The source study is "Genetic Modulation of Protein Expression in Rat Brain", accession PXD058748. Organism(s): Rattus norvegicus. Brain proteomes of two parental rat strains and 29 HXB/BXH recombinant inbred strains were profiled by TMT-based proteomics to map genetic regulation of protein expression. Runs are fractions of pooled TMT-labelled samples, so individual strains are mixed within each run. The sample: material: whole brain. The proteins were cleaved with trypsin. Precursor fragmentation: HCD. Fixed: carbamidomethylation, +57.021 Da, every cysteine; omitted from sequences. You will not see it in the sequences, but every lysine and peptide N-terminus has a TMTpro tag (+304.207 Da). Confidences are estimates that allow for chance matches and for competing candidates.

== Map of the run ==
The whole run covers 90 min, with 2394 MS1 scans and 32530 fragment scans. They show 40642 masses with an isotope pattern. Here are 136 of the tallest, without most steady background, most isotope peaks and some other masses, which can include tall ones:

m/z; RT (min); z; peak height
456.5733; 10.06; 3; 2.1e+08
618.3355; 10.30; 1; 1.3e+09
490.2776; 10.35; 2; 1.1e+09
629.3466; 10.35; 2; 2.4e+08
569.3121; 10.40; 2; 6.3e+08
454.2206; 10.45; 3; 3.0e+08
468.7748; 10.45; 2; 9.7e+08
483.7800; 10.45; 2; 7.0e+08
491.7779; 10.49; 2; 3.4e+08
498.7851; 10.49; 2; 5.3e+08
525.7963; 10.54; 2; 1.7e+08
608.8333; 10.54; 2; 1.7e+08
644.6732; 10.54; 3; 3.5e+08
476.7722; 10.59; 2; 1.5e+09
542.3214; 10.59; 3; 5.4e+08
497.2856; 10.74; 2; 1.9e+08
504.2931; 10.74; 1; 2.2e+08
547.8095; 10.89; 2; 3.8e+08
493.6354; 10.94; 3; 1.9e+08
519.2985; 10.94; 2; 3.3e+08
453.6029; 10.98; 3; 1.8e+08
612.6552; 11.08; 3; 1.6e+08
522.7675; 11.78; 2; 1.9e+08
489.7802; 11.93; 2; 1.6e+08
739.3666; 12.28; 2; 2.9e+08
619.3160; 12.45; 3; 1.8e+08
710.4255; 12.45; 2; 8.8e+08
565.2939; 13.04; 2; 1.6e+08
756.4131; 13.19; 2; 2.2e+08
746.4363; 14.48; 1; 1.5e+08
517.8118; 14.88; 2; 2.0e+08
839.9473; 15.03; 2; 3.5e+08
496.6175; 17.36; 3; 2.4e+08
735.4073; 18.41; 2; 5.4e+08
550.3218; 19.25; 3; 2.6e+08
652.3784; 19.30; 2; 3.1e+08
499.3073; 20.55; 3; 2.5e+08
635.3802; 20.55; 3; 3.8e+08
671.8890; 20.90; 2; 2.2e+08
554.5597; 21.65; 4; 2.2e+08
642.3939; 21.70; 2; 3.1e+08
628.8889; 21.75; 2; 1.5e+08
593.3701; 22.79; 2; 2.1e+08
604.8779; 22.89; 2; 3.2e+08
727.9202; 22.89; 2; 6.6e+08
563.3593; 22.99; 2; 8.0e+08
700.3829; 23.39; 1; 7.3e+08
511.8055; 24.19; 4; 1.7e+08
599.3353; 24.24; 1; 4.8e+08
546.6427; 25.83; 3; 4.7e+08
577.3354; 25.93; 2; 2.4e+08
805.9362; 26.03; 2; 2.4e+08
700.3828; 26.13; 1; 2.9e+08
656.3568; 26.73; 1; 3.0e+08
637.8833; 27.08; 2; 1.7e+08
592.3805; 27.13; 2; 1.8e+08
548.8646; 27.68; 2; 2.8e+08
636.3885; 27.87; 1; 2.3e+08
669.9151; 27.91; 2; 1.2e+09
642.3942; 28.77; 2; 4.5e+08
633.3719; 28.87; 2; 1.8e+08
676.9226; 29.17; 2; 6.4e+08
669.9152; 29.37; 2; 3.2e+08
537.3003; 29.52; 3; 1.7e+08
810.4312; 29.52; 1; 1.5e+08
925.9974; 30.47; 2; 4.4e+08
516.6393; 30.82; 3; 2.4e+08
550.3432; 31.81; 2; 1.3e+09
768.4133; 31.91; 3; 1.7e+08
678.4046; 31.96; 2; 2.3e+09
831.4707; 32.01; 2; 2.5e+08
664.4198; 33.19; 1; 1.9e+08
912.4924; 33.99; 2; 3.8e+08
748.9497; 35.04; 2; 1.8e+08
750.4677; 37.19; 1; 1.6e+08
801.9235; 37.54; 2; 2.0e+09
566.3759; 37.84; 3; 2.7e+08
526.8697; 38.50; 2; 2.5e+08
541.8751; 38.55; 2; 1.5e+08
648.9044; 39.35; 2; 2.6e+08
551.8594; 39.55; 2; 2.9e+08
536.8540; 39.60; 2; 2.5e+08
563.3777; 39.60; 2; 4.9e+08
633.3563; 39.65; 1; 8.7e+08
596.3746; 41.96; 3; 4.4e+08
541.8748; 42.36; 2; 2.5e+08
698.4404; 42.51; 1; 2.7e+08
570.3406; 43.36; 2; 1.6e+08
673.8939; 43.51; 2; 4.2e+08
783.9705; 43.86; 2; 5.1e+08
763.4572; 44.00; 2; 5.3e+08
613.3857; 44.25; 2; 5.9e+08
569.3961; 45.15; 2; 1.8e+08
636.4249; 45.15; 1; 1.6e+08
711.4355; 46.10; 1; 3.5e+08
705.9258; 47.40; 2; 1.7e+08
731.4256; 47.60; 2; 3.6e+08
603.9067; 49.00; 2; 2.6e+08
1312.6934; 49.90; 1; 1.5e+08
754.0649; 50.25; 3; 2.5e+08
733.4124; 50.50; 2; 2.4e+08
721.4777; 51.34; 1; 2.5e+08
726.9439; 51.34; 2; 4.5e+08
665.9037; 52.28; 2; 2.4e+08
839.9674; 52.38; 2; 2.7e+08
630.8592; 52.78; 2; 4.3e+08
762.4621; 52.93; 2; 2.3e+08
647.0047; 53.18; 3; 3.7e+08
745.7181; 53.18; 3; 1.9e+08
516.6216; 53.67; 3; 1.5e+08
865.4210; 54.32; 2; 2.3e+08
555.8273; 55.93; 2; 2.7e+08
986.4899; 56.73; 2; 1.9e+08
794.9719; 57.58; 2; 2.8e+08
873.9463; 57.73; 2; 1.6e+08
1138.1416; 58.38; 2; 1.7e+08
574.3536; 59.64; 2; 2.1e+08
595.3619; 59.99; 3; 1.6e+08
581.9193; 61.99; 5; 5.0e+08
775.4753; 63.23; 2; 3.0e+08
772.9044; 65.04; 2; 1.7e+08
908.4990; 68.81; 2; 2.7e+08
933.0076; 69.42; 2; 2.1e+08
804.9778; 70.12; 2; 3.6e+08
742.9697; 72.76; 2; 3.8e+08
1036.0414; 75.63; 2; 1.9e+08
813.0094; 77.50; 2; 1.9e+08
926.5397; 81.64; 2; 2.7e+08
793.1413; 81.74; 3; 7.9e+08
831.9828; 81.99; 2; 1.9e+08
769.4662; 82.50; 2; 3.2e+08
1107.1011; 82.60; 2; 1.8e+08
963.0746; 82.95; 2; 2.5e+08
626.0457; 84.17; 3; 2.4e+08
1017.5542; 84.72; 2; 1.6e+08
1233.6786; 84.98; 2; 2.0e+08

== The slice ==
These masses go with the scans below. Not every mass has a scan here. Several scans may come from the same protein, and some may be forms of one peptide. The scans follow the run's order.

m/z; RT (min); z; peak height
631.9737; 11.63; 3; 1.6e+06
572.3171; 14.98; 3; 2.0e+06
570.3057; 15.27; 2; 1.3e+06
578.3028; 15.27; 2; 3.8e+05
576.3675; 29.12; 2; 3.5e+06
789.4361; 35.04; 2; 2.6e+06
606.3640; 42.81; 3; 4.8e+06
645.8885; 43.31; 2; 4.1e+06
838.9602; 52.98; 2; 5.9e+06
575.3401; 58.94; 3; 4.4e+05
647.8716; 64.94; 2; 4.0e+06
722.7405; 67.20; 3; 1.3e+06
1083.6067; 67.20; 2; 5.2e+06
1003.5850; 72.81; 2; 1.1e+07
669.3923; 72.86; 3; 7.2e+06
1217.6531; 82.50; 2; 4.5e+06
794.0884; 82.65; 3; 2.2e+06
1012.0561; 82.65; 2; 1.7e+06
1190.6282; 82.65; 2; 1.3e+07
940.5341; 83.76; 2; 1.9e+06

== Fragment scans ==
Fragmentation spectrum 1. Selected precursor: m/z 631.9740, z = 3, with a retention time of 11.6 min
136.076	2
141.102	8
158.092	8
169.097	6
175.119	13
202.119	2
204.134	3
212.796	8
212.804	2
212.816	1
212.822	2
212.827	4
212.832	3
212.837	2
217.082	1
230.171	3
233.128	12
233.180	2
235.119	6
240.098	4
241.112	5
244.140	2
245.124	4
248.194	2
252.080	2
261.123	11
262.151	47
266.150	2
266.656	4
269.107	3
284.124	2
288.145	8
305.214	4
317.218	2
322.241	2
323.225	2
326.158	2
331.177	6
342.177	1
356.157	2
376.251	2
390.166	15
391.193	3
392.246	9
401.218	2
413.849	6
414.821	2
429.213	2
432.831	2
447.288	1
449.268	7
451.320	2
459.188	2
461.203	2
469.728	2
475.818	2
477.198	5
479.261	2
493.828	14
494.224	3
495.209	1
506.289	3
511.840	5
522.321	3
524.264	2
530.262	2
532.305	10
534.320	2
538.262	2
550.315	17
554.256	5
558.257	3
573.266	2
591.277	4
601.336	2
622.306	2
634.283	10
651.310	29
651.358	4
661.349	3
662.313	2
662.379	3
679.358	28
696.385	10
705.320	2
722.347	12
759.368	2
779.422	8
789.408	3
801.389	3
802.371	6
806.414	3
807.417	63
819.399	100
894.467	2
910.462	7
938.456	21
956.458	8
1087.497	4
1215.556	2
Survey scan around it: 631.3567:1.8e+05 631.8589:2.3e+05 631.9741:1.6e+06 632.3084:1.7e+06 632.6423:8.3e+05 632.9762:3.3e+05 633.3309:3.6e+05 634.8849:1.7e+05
Possible peptides:
- SGTEQMHPAPYESR | confident, 99%
Source protein: Similar to RalBP1 associated Eps domain containing protein 2 (RalBP1-interacting protein 2) (Predicted) (Reps2, A6K2P2)
Fragment assignments: 819.399 [y7], 807.417 [b5], 262.151 [y2], 651.310 [y5], 679.358 [b4], 938.456 [b6], 550.315 [b3], 390.166 [internal PYE], 175.119 [y1], 233.128 [internal PY-28], 722.347 [y6], 261.123 [internal PY], 532.305 [b3-18], 634.283 [y5-17], 392.246 [b1], 779.422 [a5], 158.092 [y1-17], 141.102 [internal PA-28], 956.458 [y8], 449.268 [b2], 910.462 [a6], 235.119 [internal HP], 169.097 [internal PA], 802.371 [y7-17], 554.256 [y4], 477.198 [internal PYES], 241.112 [internal MH-28], 305.214 [tag ion], 1087.497 [y9], 245.124 [y2-17], 801.389 [y7-18], 391.193 [y3], 522.321 [a3], 661.349 [b4-18], 789.408 [b5-18], 558.257 [internal PAPYE], 269.107 [internal MH], 326.158 [y5^2], 136.076 [Y immonium], 429.213 [internal PAPY], 461.203 [internal APYE], 244.140 [y2-18], 622.306 [b9^2], 662.313 [b10-17^2], 705.320 [y6-17], 538.262 [b7^2], 266.150 [internal PAP], 469.728 [y8-18^2], 1215.556 [y10], 217.082 [internal ES]

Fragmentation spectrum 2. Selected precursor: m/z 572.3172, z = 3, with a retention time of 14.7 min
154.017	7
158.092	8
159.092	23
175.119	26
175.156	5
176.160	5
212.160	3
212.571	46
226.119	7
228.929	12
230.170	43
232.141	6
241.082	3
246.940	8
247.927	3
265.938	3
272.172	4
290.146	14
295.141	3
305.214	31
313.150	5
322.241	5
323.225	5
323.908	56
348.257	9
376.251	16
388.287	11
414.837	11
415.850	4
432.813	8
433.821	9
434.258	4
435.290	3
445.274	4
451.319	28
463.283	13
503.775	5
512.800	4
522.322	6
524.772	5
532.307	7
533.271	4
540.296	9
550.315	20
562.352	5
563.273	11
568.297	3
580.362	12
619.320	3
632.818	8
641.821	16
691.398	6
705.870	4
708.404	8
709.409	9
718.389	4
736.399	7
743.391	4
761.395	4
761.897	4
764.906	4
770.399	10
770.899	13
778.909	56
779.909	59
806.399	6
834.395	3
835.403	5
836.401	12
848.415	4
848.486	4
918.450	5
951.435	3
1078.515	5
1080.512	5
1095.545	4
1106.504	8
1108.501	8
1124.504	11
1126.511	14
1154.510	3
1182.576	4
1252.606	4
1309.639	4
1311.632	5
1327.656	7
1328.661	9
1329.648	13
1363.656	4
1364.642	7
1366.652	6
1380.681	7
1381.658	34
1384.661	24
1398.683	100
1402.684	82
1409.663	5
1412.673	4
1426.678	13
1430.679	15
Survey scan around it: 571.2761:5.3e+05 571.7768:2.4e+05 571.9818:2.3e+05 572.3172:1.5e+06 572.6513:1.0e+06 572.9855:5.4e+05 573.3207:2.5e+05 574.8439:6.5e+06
Possible peptides:
- ASSWNREEK | confident, 99%
Source protein: Neuronal-specific septin-3 (Septin3, Q9WU34)
Fragment assignments: 305.214 [tag ion], 451.319 [y1], 159.092 [W immonium], 550.315 [b3], 376.251 [b1], 463.283 [b2], 580.362 [y2], 348.257 [a1], 709.409 [y3], 708.404 [a4], 632.818 [b8^2], 736.399 [b4], 532.307 [b3-18], 522.322 [a3], 691.398 [y3-18], 503.775 [b6^2], 562.352 [y2-18], 848.486 [y4-17], 445.274 [b2-18], 718.389 [b4-18], 568.297 [b7^2], 435.290 [a2]

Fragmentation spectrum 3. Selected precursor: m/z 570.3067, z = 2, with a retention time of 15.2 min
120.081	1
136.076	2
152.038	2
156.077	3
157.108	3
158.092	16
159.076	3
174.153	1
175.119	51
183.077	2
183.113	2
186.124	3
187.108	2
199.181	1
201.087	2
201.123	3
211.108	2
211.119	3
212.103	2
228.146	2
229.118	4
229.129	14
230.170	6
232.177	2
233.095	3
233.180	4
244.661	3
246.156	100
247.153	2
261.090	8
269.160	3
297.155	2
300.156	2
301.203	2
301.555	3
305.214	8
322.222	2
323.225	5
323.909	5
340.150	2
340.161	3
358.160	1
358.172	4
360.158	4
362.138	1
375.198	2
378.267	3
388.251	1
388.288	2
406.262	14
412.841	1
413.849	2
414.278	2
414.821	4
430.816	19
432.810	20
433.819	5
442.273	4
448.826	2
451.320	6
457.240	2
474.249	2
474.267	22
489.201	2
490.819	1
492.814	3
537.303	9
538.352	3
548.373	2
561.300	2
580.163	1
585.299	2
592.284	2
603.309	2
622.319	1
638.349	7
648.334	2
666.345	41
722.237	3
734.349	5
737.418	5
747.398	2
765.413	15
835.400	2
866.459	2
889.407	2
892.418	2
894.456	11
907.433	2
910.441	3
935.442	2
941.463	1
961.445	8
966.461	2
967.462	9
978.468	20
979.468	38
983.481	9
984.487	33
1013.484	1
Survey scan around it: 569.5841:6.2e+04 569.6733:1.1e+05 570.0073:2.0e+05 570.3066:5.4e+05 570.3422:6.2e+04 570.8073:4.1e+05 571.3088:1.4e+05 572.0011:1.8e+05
Possible peptides:
- TMEVEAR | confident, 99%
Source protein: Copine-1 (Cpne1, D4A1R8)
Fragment assignments: 246.156 [y2], 175.119 [y1], 666.345 [b3], 474.267 [y4], 158.092 [y1-17], 765.413 [b4], 406.262 [b1], 229.129 [y2-17], 894.456 [b5], 537.303 [b2], 305.214 [tag ion], 261.090 [internal ME], 638.349 [a3], 734.349 [y6], 737.418 [a4], 229.118 [internal EV], 360.158 [internal MEV], 358.172 [y3-17], 233.095 [internal ME-28], 157.108 [y1-18], 201.123 [internal EV-28], 378.267 [a1], 375.198 [y3], 201.087 [internal EA], 228.146 [y2-18], 866.459 [a5], 603.309 [y5], 648.334 [b3-18], 489.201 [internal MEVE], 300.156 [internal VEA], 457.240 [y4-17], 561.300 [parent-18^2], 340.150 [internal EVE-18], 183.077 [internal EA-18], 747.398 [b4-18], 585.299 [y5-18], 211.108 [internal EV-18], 358.160 [internal EVE]

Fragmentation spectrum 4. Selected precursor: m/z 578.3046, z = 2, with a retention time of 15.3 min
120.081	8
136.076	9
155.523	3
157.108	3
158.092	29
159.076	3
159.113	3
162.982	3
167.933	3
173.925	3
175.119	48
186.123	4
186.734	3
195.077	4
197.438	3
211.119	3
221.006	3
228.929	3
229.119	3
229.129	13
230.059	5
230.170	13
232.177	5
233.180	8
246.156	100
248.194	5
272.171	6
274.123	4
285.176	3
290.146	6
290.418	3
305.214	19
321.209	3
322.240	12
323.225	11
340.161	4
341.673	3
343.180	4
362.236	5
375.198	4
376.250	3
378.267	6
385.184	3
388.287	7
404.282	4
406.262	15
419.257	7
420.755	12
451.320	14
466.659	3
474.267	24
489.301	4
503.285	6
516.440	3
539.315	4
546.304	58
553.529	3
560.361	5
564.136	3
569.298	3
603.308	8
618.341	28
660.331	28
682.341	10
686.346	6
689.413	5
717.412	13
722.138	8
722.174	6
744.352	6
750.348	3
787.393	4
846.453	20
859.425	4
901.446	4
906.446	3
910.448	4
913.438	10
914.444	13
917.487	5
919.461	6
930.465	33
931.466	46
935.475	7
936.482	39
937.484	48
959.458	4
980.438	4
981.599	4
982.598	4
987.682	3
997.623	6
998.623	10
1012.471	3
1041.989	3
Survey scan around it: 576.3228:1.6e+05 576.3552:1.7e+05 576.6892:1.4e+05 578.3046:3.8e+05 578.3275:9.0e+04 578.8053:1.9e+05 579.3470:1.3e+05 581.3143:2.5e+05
Against scan 3, this peptide measures about 16.00 Da heavier. Recurring here: scan 3's b1, y1, y2, y3, y4 and y5. Shifted by that mass: that scan's b3 to 682.341, b5 to 910.448, y6 to 750.348.
Possible peptides:
- TM(ox)EVEAR | confident, 99%
Source protein: Copine-1 (Cpne1, D4A1R8)
Fragment assignments: 246.156 [y2], 546.304 [parent-64^2], 175.119 [y1], 158.092 [y1-17], 618.341 [b3-64], 474.267 [y4], 846.453 [b5-64], 305.214 [tag ion], 406.262 [b1], 229.129 [y2-17], 717.412 [b4-64], 682.341 [b3], 603.308 [y5], 378.267 [a1], 686.346 [y6-64], 917.487 [b6-64], 910.448 [b5], 375.198 [y3], 489.301 [b2-64], 157.108 [y1-18], 569.298 [parent-18^2], 750.348 [y6]

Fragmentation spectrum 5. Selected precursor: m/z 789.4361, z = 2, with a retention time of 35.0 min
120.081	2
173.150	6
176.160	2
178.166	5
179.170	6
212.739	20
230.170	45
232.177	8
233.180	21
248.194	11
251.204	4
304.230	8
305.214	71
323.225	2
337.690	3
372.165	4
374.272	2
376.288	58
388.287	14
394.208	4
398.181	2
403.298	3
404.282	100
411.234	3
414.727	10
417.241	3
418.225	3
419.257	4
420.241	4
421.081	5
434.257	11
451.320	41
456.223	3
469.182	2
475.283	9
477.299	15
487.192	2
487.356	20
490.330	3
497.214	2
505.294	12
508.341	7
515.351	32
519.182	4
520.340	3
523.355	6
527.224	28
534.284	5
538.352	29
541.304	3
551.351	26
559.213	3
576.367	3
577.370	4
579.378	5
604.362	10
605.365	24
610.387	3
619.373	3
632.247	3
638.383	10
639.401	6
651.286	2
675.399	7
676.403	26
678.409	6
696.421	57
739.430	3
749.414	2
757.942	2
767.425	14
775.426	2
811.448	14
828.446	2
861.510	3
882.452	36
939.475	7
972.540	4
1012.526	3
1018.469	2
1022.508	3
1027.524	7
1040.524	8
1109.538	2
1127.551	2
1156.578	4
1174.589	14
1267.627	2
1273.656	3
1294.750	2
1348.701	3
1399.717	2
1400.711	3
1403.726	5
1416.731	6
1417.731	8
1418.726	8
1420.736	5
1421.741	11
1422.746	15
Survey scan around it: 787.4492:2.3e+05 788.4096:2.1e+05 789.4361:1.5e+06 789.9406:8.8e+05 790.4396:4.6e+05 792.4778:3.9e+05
Possible peptides:
- VFSEDGTSK | confident, 99%
Source protein: Growth factor receptor-bound protein 10 (Grb10, P0CE43)
Fragment assignments: 404.282 [b1], 305.214 [tag ion], 376.288 [a1], 696.421 [y4], 451.320 [y1], 882.452 [b5], 538.352 [y2], 551.351 [b2], 811.448 [y5], 1174.589 [y8], 767.425 [b4], 638.383 [b3], 1040.524 [b7], 1027.524 [y7], 939.475 [b6], 639.401 [y3], 678.409 [y4-18], 523.355 [a2], 1156.578 [y8-18], 610.387 [a3], 1012.526 [a7], 1022.508 [b7-18], 739.430 [a4], 520.340 [y2-18], 1127.551 [b8], 120.081 [F immonium], 749.414 [b4-18], 1109.538 [b8-18]

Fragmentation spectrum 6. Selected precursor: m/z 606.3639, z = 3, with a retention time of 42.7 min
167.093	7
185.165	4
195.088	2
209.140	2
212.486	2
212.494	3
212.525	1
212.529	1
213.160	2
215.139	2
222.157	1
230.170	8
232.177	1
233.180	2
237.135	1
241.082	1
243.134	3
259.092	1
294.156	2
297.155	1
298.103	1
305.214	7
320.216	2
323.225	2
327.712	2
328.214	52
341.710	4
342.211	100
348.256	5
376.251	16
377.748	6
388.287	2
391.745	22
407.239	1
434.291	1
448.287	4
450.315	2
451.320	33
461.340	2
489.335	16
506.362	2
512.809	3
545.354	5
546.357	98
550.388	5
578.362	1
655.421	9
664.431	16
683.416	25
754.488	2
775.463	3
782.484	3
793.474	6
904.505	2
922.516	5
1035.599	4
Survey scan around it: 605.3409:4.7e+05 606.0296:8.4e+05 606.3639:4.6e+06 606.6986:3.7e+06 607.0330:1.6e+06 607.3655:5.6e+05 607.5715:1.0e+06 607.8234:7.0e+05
Possible peptides:
- AIGHVIEEGGVK | confident, 99%
Source protein: Neuronal-specific septin-3 (Septin3, Q9WU34)
Fragment assignments: 342.211 [b4^2], 546.357 [b3], 451.320 [y1], 683.416 [b4], 391.745 [b5^2], 489.335 [b2], 376.251 [b1], 664.431 [y4], 655.421 [a4], 305.214 [tag ion], 167.093 [internal GH-28], 793.474 [y5], 348.256 [a1], 922.516 [y6], 550.388 [y2], 185.165 [internal VI-28], 448.287 [b6^2], 1035.599 [y7], 782.484 [b5], 775.463 [y5-18], 512.809 [b7^2], 243.134 [internal IE], 461.340 [a2], 754.488 [a5], 215.139 [internal IE-28], 904.505 [y6-18], 213.160 [internal VI], 195.088 [internal GH], 294.156 [internal GHV], 209.140 [internal HV-28], 434.291 [y1-17], 241.082 [internal EE-18], 407.239 [internal IGHV], 259.092 [internal EE], 237.135 [internal HV]

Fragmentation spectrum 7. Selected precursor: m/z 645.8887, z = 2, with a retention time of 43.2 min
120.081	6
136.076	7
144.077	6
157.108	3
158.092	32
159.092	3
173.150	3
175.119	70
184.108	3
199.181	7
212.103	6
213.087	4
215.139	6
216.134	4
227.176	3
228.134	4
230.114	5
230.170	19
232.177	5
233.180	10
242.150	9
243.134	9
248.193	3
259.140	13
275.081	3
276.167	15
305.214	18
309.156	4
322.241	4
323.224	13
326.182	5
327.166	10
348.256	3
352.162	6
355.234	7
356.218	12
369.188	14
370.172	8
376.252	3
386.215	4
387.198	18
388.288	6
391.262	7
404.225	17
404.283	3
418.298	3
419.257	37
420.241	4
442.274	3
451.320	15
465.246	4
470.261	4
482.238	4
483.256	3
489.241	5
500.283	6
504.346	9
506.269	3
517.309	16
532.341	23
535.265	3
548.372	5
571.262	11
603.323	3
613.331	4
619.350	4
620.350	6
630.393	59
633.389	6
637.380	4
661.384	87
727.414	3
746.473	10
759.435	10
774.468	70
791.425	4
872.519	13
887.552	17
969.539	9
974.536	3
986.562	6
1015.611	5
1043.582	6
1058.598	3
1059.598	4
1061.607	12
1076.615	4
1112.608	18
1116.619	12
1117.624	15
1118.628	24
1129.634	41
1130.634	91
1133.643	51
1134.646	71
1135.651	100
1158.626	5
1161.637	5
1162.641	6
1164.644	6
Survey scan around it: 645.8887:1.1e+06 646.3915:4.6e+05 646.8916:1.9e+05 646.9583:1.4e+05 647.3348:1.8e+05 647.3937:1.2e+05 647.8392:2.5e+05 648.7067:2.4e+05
Possible peptides:
- NLELIQTR | confident, 99%
Source protein: HECT and RLD domain containing E3 ubiquitin protein ligase family member 1 (Herc1, A0A0G2JTT6)
Fragment assignments: 661.384 [b3], 175.119 [y1], 774.468 [b4], 630.393 [y5], 419.257 [b1], 158.092 [y1-17], 532.341 [b2], 387.198 [y3-17], 305.214 [tag ion], 404.225 [y3], 887.552 [b5], 517.309 [y4], 276.167 [y2], 259.140 [y2-17], 872.519 [y7], 356.218 [internal LEL], 759.435 [y6], 746.473 [a4], 504.346 [a2], 391.262 [a1], 355.234 [internal LIQ], 633.389 [a3], 500.283 [y4-17], 1015.611 [b6], 386.215 [y3-18], 637.380 [parent-17^2], 157.108 [y1-18]

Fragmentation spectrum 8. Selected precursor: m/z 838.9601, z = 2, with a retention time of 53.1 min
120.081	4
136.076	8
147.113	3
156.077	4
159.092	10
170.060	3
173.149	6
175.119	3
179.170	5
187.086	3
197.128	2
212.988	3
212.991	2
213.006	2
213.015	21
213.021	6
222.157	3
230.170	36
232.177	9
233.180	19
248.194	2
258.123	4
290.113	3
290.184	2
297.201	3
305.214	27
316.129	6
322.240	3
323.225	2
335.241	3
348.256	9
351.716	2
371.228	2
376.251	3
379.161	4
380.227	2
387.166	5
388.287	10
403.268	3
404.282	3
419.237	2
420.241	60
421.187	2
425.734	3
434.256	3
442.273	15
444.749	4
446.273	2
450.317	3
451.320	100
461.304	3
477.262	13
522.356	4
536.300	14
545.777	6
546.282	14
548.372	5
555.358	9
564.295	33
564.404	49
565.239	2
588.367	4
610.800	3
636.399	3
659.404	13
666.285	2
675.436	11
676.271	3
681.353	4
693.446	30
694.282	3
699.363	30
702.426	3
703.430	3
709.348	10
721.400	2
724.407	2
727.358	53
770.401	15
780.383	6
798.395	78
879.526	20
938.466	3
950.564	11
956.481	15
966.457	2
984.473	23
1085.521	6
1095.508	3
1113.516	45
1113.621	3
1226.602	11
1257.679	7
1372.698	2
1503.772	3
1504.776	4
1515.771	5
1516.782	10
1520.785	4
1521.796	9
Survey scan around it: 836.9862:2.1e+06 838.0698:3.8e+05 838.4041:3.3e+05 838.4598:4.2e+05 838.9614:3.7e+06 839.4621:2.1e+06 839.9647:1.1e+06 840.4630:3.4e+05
Possible peptides:
- DGSYAWEIK | confident, 99%
Source protein: LRP chaperone MESD (Mesd, Q5U2R7)
Fragment assignments: 451.320 [y1], 798.395 [b5], 420.241 [b1], 727.358 [b4], 564.404 [y2], 1113.516 [b7], 564.295 [b3], 699.363 [a4], 693.446 [y3], 305.214 [tag ion], 984.473 [b6], 879.526 [y4], 956.481 [a6], 770.401 [a5], 546.282 [b3-18], 536.300 [a3], 477.262 [b2], 1226.602 [b8], 950.564 [y5], 675.436 [y3-18], 159.092 [W immonium], 709.348 [b4-18], 136.076 [Y immonium], 1257.679 [y8], 1085.521 [a7], 316.129 [internal WE], 780.383 [b5-18], 387.166 [internal AWE], 258.123 [internal AW], 379.161 [internal GSYA], 1095.508 [b7-18], 1113.621 [y6], 966.457 [b6-18], 421.187 [internal YAW]

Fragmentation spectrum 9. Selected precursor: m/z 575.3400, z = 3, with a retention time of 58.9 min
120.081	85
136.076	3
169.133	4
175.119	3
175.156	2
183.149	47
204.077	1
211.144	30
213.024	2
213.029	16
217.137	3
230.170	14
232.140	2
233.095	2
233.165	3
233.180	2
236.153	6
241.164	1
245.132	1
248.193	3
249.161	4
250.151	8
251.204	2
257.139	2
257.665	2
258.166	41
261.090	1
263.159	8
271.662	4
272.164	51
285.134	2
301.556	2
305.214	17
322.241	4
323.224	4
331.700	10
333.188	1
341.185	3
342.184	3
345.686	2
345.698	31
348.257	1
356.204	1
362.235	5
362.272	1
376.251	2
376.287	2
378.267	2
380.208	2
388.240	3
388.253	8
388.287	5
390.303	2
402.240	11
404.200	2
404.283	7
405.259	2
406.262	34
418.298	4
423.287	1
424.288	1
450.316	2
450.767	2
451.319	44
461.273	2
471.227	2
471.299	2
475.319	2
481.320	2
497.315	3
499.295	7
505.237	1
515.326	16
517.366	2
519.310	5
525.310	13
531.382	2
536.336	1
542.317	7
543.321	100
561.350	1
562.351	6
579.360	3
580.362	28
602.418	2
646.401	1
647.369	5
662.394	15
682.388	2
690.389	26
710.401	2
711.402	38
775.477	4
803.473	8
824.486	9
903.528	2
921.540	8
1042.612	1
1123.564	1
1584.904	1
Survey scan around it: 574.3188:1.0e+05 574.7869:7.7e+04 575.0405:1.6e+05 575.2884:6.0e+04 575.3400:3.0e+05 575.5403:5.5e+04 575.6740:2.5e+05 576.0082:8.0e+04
Possible peptides:
- THFLPLMEK | confident, 99%
Source protein: Ryanodine receptor 2 (Ryr2, B0LPN4)
Fragment assignments: 543.321 [b2], 120.081 [F immonium], 272.164 [b2^2], 183.149 [internal LP-28], 451.319 [y1], 711.402 [y3], 406.262 [b1], 345.698 [b3^2], 211.144 [internal LP], 580.362 [y2], 690.389 [b3], 305.214 [tag ion], 515.326 [a2], 662.394 [a3], 525.310 [b2-18], 402.240 [b4^2], 824.486 [y4], 803.473 [b4], 921.540 [y5], 263.159 [b2-18^2], 562.351 [y2-18], 775.477 [a4], 342.184 [internal PLM], 217.137 [internal LM-28], 378.267 [a1], 285.134 [internal HF], 903.528 [y5-18], 461.273 [y5^2], 233.095 [internal ME-28], 471.227 [internal PLME], 257.139 [internal HF-28], 471.299 [internal FLPL], 450.767 [b5^2], 261.090 [internal ME], 356.204 [y3^2], 245.132 [internal LM]

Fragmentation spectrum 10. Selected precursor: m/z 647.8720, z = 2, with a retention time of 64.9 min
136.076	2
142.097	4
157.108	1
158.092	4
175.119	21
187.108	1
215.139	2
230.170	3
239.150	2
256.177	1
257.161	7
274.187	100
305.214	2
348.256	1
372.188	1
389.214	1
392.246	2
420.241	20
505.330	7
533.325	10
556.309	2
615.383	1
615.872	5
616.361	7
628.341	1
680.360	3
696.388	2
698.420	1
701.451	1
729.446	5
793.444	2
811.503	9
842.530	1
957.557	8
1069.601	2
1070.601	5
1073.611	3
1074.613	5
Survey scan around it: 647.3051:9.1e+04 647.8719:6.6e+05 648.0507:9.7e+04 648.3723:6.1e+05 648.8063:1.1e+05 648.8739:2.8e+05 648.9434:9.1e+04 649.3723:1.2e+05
Possible peptides:
- DIM(ox)LIDVR | confident, 99%
Source protein: Thiosulfate sulfurtransferase like domain containing 3 (Tstd3, A0ABK0LHM8)
Fragment assignments: 274.187 [y2], 175.119 [y1], 420.241 [b1], 533.325 [b2], 811.503 [y7-64], 957.557 [b6-64], 616.361 [b3-64], 257.161 [y2-17], 505.330 [a2], 729.446 [b4-64], 615.872 [parent-64^2], 158.092 [y1-17], 680.360 [b3], 793.444 [b4], 392.246 [a1], 305.214 [tag ion], 256.177 [y2-18], 842.530 [b5-64], 157.108 [y1-18], 389.214 [y3], 615.383 [y5], 372.188 [y3-17], 698.420 [y6-64]

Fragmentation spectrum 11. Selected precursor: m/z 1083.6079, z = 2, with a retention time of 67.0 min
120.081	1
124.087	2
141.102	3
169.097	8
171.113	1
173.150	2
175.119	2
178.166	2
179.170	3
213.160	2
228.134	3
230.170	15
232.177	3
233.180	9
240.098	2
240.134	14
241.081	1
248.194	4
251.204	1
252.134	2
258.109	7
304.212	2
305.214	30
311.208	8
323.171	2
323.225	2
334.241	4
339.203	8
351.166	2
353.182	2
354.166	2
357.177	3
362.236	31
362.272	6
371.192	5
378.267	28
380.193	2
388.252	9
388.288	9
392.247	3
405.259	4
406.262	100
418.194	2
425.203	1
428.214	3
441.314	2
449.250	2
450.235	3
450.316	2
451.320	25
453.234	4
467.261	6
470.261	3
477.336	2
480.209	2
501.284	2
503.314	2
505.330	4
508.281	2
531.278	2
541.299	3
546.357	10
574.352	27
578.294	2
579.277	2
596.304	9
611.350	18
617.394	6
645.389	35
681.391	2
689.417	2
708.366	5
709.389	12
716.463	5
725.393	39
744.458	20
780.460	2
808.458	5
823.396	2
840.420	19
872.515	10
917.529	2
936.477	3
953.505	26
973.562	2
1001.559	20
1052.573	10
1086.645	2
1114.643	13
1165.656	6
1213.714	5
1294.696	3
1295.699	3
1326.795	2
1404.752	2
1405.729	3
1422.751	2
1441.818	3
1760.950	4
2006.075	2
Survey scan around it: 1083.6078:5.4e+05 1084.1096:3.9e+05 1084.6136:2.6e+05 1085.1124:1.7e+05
Possible peptides:
- TPAAVQELVLDNCK | confident, 99%
Source protein: Acidic leucine-rich nuclear phosphoprotein 32 family member B (Anp32b, Q9EST6)
Fragment assignments: 406.262 [b1], 725.393 [y3], 645.389 [b4], 305.214 [tag ion], 378.267 [a1], 574.352 [b3], 953.505 [y5], 451.320 [y1], 744.458 [b5], 1001.559 [b7], 840.420 [y4], 611.350 [y2], 240.134 [internal PAA], 1114.643 [b8], 872.515 [b6], 546.357 [a3], 1052.573 [y6], 596.304 [internal PAAVQE], 339.203 [internal PAAV], 169.097 [internal PA], 258.109 [internal QE], 467.261 [internal PAAVQ], 617.394 [a4], 1165.656 [y7], 1213.714 [b9], 371.192 [internal QEL], 708.366 [y3-17], 716.463 [a5], 1760.950 [y13], 141.102 [internal PA-28], 470.261 [internal VQEL], 1405.729 [y9-17], 228.134 [internal VQ], 357.177 [internal VQE], 428.214 [internal AVQE], 936.477 [y5-17], 1295.699 [y8 iso1], 1294.696 [y8], 1441.818 [b11], 1086.645 [a8], 823.396 [y4-17], 973.562 [a7], 353.182 [internal QEL-18], 1422.751 [y9], 240.098 [internal QE-18], 213.160 [internal LV], 1326.795 [b10], 503.314 [b2], 1404.752 [y9-18], 171.113 [internal AV]

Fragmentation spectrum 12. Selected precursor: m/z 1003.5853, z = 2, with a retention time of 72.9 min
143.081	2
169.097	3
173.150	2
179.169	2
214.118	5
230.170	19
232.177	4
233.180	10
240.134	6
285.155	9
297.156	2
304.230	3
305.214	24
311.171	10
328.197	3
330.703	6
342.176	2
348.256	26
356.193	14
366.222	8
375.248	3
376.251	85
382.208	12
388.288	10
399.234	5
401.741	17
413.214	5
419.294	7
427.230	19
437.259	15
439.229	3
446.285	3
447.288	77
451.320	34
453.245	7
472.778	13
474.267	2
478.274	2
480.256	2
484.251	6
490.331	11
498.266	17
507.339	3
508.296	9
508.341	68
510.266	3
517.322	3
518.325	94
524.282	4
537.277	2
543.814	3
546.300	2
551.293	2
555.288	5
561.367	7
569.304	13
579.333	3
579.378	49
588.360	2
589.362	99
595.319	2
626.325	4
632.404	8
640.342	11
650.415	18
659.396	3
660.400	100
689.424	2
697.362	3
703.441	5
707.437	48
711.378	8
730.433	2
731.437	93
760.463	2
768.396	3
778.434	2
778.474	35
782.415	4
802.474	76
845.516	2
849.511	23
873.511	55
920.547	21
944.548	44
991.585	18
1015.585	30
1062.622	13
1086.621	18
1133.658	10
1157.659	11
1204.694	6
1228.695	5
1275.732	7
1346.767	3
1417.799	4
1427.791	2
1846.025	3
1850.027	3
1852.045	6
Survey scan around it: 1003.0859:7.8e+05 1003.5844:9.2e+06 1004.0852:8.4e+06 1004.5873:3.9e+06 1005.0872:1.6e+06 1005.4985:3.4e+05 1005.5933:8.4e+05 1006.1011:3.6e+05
Possible peptides:
- AAAAAAAAAAAAAAGAAGK | confident, 99%
Source protein: Solute carrier family 12 member 2 (Slc12a2, E9PTX9)
Fragment assignments: 660.400 [b5], 589.362 [b4], 518.325 [b3], 731.437 [b6], 376.251 [b1], 447.288 [b2], 802.474 [b7], 508.341 [y2], 873.511 [b8], 579.378 [y3], 707.437 [y5], 944.548 [b9], 778.474 [y6], 451.320 [y1], 1015.585 [b10], 348.256 [a1], 305.214 [tag ion], 849.511 [y7], 920.547 [y8], 1086.621 [b11], 650.415 [y4], 991.585 [y9], 1062.622 [y10], 1157.659 [b12], 490.331 [a3], 1133.658 [y11], 285.155 [internal AAAA], 632.404 [y4-18], 561.367 [y3-18], 419.294 [a2], 1275.732 [y13], 1204.694 [y12], 1228.695 [b13], 703.441 [a6], 214.118 [internal AAA], 1417.799 [y15], 1346.767 [y14], 143.081 [internal AA], 1427.791 [b16], 845.516 [a8]

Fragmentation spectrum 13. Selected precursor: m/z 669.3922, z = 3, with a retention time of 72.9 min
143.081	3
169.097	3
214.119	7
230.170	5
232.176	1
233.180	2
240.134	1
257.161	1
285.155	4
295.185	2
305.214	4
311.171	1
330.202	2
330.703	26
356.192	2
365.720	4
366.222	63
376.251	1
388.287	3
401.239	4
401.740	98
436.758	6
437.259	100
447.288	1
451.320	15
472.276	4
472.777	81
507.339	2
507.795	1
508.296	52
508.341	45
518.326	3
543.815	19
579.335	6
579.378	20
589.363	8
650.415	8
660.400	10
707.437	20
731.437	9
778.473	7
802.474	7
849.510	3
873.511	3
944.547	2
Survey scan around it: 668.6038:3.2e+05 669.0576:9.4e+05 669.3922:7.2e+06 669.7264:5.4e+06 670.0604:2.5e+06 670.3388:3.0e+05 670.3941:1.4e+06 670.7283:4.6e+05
Same neutral mass as scan 12, at another charge and at about the same time. Shared peaks include scan 12's b9, y1, y2, y3, y4, y5, y6 and y7.
Possible peptides:
- AAAAAAAAAAAAAAGAAGK | confident, 99%
Source protein: Solute carrier family 12 member 2 (Slc12a2, E9PTX9)
Fragment assignments: 508.341 [y2], 579.378 [y3], 707.437 [y5], 451.320 [y1], 660.400 [b5], 731.437 [b6], 589.363 [b4], 650.415 [y4], 214.119 [internal AAA], 778.473 [y6], 802.474 [b7], 305.214 [tag ion], 285.155 [internal AAAA], 873.511 [b8], 849.510 [y7], 518.326 [b3], 944.547 [b9], 447.288 [b2], 376.251 [b1]

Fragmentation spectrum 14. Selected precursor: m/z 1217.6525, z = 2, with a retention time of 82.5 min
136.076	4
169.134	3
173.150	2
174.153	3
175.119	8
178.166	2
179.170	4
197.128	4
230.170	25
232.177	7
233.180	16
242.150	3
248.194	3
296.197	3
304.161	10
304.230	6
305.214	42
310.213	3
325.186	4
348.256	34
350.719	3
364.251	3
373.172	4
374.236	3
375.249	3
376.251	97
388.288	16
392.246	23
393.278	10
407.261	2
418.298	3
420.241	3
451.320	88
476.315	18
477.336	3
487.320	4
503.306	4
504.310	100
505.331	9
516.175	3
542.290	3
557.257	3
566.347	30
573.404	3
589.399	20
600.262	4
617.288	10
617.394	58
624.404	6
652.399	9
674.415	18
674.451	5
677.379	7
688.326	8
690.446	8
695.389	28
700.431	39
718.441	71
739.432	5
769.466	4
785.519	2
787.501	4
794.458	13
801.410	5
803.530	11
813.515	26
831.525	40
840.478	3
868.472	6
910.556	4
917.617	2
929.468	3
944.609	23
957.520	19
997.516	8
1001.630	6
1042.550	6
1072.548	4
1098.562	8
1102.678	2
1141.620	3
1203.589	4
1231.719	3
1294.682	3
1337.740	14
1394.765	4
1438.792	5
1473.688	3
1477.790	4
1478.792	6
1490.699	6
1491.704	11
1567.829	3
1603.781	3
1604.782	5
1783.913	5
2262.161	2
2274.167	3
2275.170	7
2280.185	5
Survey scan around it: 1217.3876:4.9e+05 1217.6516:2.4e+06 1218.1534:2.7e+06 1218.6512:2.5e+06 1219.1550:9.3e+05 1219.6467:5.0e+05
Possible peptides:
- AQLTLLGTEMDYVEDK | confident, 99%
Source protein: Iron-sulfur cluster assembly 1 homolog, mitochondrial (Isca1, Q80W96)
Fragment assignments: 504.310 [b2], 376.251 [b1], 451.320 [y1], 718.441 [b4], 617.394 [b3], 305.214 [tag ion], 831.525 [b5], 700.431 [b4-18], 348.256 [a1], 566.347 [y2], 695.389 [y3], 813.515 [b5-18], 944.609 [b6], 589.399 [a3], 957.520 [y5], 476.315 [a2], 794.458 [y4], 803.530 [a5], 1491.704 [y10 iso1], 690.446 [a4], 677.379 [y3-18], 1490.699 [y10], 1478.792 [b11 iso1], 1001.630 [b7], 1604.782 [y11 iso1], 1072.548 [y6], 1203.589 [y7], 136.076 [Y immonium], 1477.790 [b11], 1231.719 [b9], 1603.781 [y11], 242.150 [internal QL], 1102.678 [b8]

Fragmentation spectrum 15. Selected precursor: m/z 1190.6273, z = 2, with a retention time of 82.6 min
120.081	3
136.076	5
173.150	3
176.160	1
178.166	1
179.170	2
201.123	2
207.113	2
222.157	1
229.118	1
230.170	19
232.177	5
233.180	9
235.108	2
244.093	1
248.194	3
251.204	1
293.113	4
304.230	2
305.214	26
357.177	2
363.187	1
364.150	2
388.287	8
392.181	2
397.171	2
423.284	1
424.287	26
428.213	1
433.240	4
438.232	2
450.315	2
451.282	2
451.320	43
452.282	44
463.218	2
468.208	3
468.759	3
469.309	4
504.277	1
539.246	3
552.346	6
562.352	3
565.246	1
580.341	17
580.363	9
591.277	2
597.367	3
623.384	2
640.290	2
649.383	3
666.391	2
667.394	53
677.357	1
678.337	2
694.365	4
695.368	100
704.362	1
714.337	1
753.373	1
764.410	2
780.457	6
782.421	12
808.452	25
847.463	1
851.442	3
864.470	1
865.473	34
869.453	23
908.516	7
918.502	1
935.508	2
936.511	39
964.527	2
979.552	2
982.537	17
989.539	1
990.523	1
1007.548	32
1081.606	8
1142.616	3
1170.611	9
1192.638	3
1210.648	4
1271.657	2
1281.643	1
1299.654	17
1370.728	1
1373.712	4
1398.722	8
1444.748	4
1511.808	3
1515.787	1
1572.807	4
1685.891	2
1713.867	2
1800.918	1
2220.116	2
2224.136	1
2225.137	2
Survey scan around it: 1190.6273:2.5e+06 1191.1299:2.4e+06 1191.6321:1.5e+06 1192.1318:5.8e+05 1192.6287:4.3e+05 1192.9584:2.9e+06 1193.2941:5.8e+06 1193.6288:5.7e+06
Possible peptides:
- FQDLGAAYEVLSDSEK | confident, 99%
Source protein: DnaJ homolog subfamily B member 11 (Dnajb11, Q6TUG0)
Fragment assignments: 695.368 [b3], 667.394 [y3], 452.282 [b1], 451.320 [y1], 936.511 [b6], 865.473 [b5], 1007.548 [b7], 424.287 [a1], 305.214 [tag ion], 808.452 [b4], 869.453 [y5], 1299.654 [b9], 580.341 [b2], 982.537 [y6], 782.421 [y4], 1170.611 [b8], 580.363 [y2], 1081.606 [y7], 1398.722 [b10], 908.516 [a6], 780.457 [a4], 552.346 [a2], 136.076 [Y immonium], 1210.648 [y8], 1373.712 [y9], 1444.748 [y10], 293.113 [internal YE], 1572.807 [y12], 1142.616 [a8], 851.442 [y5-18], 120.081 [F immonium], 1511.808 [b11], 649.383 [y3-18], 562.352 [y2-18], 1192.638 [y8-18], 1685.891 [y13], 1713.867 [b13], 392.181 [internal YEV], 364.150 [internal AYE], 979.552 [a7], 964.527 [y6-18], 678.337 [b3-17], 235.108 [internal AY], 207.113 [internal AY-28], 764.410 [y4-18], 1271.657 [a9], 463.218 [internal AYEV], 201.123 [internal LS], 357.177 [internal QDL], 1515.787 [y11], 244.093 [internal QD], 677.357 [b3-18], 918.502 [b6-18], 989.539 [b7-18], 1370.728 [a10], 1281.643 [b9-18], 990.523 [b7-17], 847.463 [b5-18], 229.118 [internal DL]

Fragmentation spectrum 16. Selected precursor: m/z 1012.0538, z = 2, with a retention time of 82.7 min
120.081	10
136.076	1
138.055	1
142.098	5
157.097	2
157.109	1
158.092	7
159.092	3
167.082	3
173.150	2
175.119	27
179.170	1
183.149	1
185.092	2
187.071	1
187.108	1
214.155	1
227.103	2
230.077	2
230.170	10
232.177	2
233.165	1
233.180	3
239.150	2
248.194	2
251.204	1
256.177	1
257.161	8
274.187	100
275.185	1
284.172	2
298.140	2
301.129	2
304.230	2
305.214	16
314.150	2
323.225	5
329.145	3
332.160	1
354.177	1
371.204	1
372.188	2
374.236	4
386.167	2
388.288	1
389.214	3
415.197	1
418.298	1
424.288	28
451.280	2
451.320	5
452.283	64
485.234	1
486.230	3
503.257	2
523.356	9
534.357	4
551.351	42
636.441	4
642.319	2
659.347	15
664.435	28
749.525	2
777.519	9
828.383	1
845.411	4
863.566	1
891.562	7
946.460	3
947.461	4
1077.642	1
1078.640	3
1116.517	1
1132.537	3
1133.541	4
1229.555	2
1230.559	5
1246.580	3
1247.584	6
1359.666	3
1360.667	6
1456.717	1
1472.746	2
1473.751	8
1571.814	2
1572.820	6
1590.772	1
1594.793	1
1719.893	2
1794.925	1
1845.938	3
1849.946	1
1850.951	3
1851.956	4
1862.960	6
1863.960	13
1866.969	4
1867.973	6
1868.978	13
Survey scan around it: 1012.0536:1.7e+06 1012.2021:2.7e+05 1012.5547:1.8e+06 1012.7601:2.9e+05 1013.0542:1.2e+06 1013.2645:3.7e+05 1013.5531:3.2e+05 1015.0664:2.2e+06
Possible peptides:
- FVLINWTGEGVNDVR | confident, 99%
Source protein: Drebrin-like protein (Dbnl, Q9JHL4)
Fragment assignments: 274.187 [y2], 452.283 [b1], 551.351 [b2], 664.435 [b3], 424.288 [a1], 175.119 [y1], 305.214 [tag ion], 659.347 [y6], 120.081 [F immonium], 777.519 [b4], 523.356 [a2], 257.161 [y2-17], 891.562 [b5], 158.092 [y1-17], 636.441 [a3], 845.411 [y8], 486.230 [y4-17], 159.092 [W immonium], 1132.537 [y10], 389.214 [y3], 1246.580 [y11], 946.460 [y9], 1359.666 [y12], 329.145 [internal VND], 1229.555 [y11-17], 642.319 [y6-17], 230.077 [internal ND], 157.097 [internal GV], 386.167 [internal GVND], 372.188 [y3-17], 503.257 [y4], 1472.746 [y13], 749.525 [a4], 1571.814 [y14], 301.129 [internal NW], 828.383 [y8-17], 187.071 [internal GE], 371.204 [y3-18], 256.177 [y2-18], 157.109 [y1-18], 863.566 [a5], 1077.642 [b6]

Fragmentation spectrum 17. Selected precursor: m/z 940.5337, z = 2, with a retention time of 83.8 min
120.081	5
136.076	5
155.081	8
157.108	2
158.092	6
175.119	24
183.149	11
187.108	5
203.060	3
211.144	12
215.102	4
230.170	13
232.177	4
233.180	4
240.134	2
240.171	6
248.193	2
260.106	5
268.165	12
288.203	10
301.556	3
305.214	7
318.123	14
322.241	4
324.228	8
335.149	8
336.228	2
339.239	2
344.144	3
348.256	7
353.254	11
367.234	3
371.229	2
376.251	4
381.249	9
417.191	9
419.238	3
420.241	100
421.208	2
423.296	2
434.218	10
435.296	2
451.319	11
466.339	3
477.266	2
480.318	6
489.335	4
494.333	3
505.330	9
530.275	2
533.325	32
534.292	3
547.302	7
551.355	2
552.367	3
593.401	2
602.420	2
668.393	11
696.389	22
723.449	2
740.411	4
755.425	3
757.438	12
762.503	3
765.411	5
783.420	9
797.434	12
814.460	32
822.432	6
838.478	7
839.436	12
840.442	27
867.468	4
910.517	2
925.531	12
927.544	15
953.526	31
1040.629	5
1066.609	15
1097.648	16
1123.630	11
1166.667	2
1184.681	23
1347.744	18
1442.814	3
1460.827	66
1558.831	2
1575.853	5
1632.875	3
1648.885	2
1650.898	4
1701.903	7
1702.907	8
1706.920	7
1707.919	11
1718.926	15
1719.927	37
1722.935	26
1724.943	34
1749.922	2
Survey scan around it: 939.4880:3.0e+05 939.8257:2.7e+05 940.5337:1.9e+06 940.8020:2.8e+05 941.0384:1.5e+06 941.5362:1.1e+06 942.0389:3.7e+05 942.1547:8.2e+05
Possible peptides:
- DLYSGLIGPLIVCR | confident, 99%
Source protein: Ceruloplasmin (Cp, P13635)
Fragment assignments: 420.241 [b1], 1460.827 [y13], 814.460 [y7], 533.325 [b2], 953.526 [b6], 840.442 [b5], 175.119 [y1], 1184.681 [y11], 696.389 [b3], 1347.744 [y12], 1097.648 [y10], 1066.609 [b7], 927.544 [y8], 318.123 [y2-17], 268.165 [internal IGP], 797.434 [y7-17], 757.438 [y6], 925.531 [a6], 211.144 [internal PL], 1123.630 [b8], 668.393 [a3], 183.149 [internal PL-28], 434.218 [y3], 505.330 [a2], 381.249 [internal LIGP], 417.191 [y3-17], 783.420 [b4], 155.081 [internal GP], 335.149 [y2], 324.228 [internal PLI], 547.302 [y4], 305.214 [tag ion], 822.432 [b5-18], 158.092 [y1-17], 1040.629 [y9], 136.076 [Y immonium], 260.106 [internal VC], 765.411 [b4-18], 740.411 [y6-17], 755.425 [a4], 1442.814 [y13-18], 371.229 [internal SGLI], 421.208 [internal LYSG], 157.108 [y1-18], 423.296 [internal PLIV], 530.275 [y4-17], 910.517 [y8-17], 1166.667 [y11-18]

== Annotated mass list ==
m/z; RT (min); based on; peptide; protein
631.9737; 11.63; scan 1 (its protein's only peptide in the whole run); SGTEQMHPAPYESR; Reps2 (rests on one peptide)
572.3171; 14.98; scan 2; ASSWNREEK; Septin3
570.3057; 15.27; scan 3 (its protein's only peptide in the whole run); TMEVEAR; Cpne1 (rests on one peptide)
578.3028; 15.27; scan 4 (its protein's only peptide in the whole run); TM(ox)EVEAR; Cpne1 (rests on one peptide)
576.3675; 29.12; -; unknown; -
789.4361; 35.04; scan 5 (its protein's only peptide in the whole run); VFSEDGTSK; Grb10 (rests on one peptide)
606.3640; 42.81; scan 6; AIGHVIEEGGVK; Septin3
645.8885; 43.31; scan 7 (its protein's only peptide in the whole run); NLELIQTR; Herc1 (rests on one peptide)
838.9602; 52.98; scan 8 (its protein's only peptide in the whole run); DGSYAWEIK; Mesd (rests on one peptide)
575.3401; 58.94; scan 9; THFLPLMEK; Ryr2
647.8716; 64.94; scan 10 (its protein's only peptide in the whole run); DIM(ox)LIDVR; Tstd3 (rests on one peptide)
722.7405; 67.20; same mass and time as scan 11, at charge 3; TPAAVQELVLDNCK; Anp32b
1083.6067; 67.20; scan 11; TPAAVQELVLDNCK; Anp32b
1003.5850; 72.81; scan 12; AAAAAAAAAAAAAAGAAGK; Slc12a2
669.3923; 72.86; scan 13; AAAAAAAAAAAAAAGAAGK; Slc12a2
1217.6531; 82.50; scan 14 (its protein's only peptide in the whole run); AQLTLLGTEMDYVEDK; Isca1 (rests on one peptide)
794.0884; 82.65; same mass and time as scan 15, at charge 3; FQDLGAAYEVLSDSEK; Dnajb11
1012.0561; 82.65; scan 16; FVLINWTGEGVNDVR; Dbnl
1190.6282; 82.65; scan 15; FQDLGAAYEVLSDSEK; Dnajb11
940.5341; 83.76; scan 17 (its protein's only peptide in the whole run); DLYSGLIGPLIVCR; Cp (rests on one peptide)

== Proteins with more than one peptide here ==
- Scans 2 and 6: 2 peptides of Neuronal-specific septin-3 (Septin3, Q9WU34). These scans cover residues 90-98 and 107-118 of its 358 residues.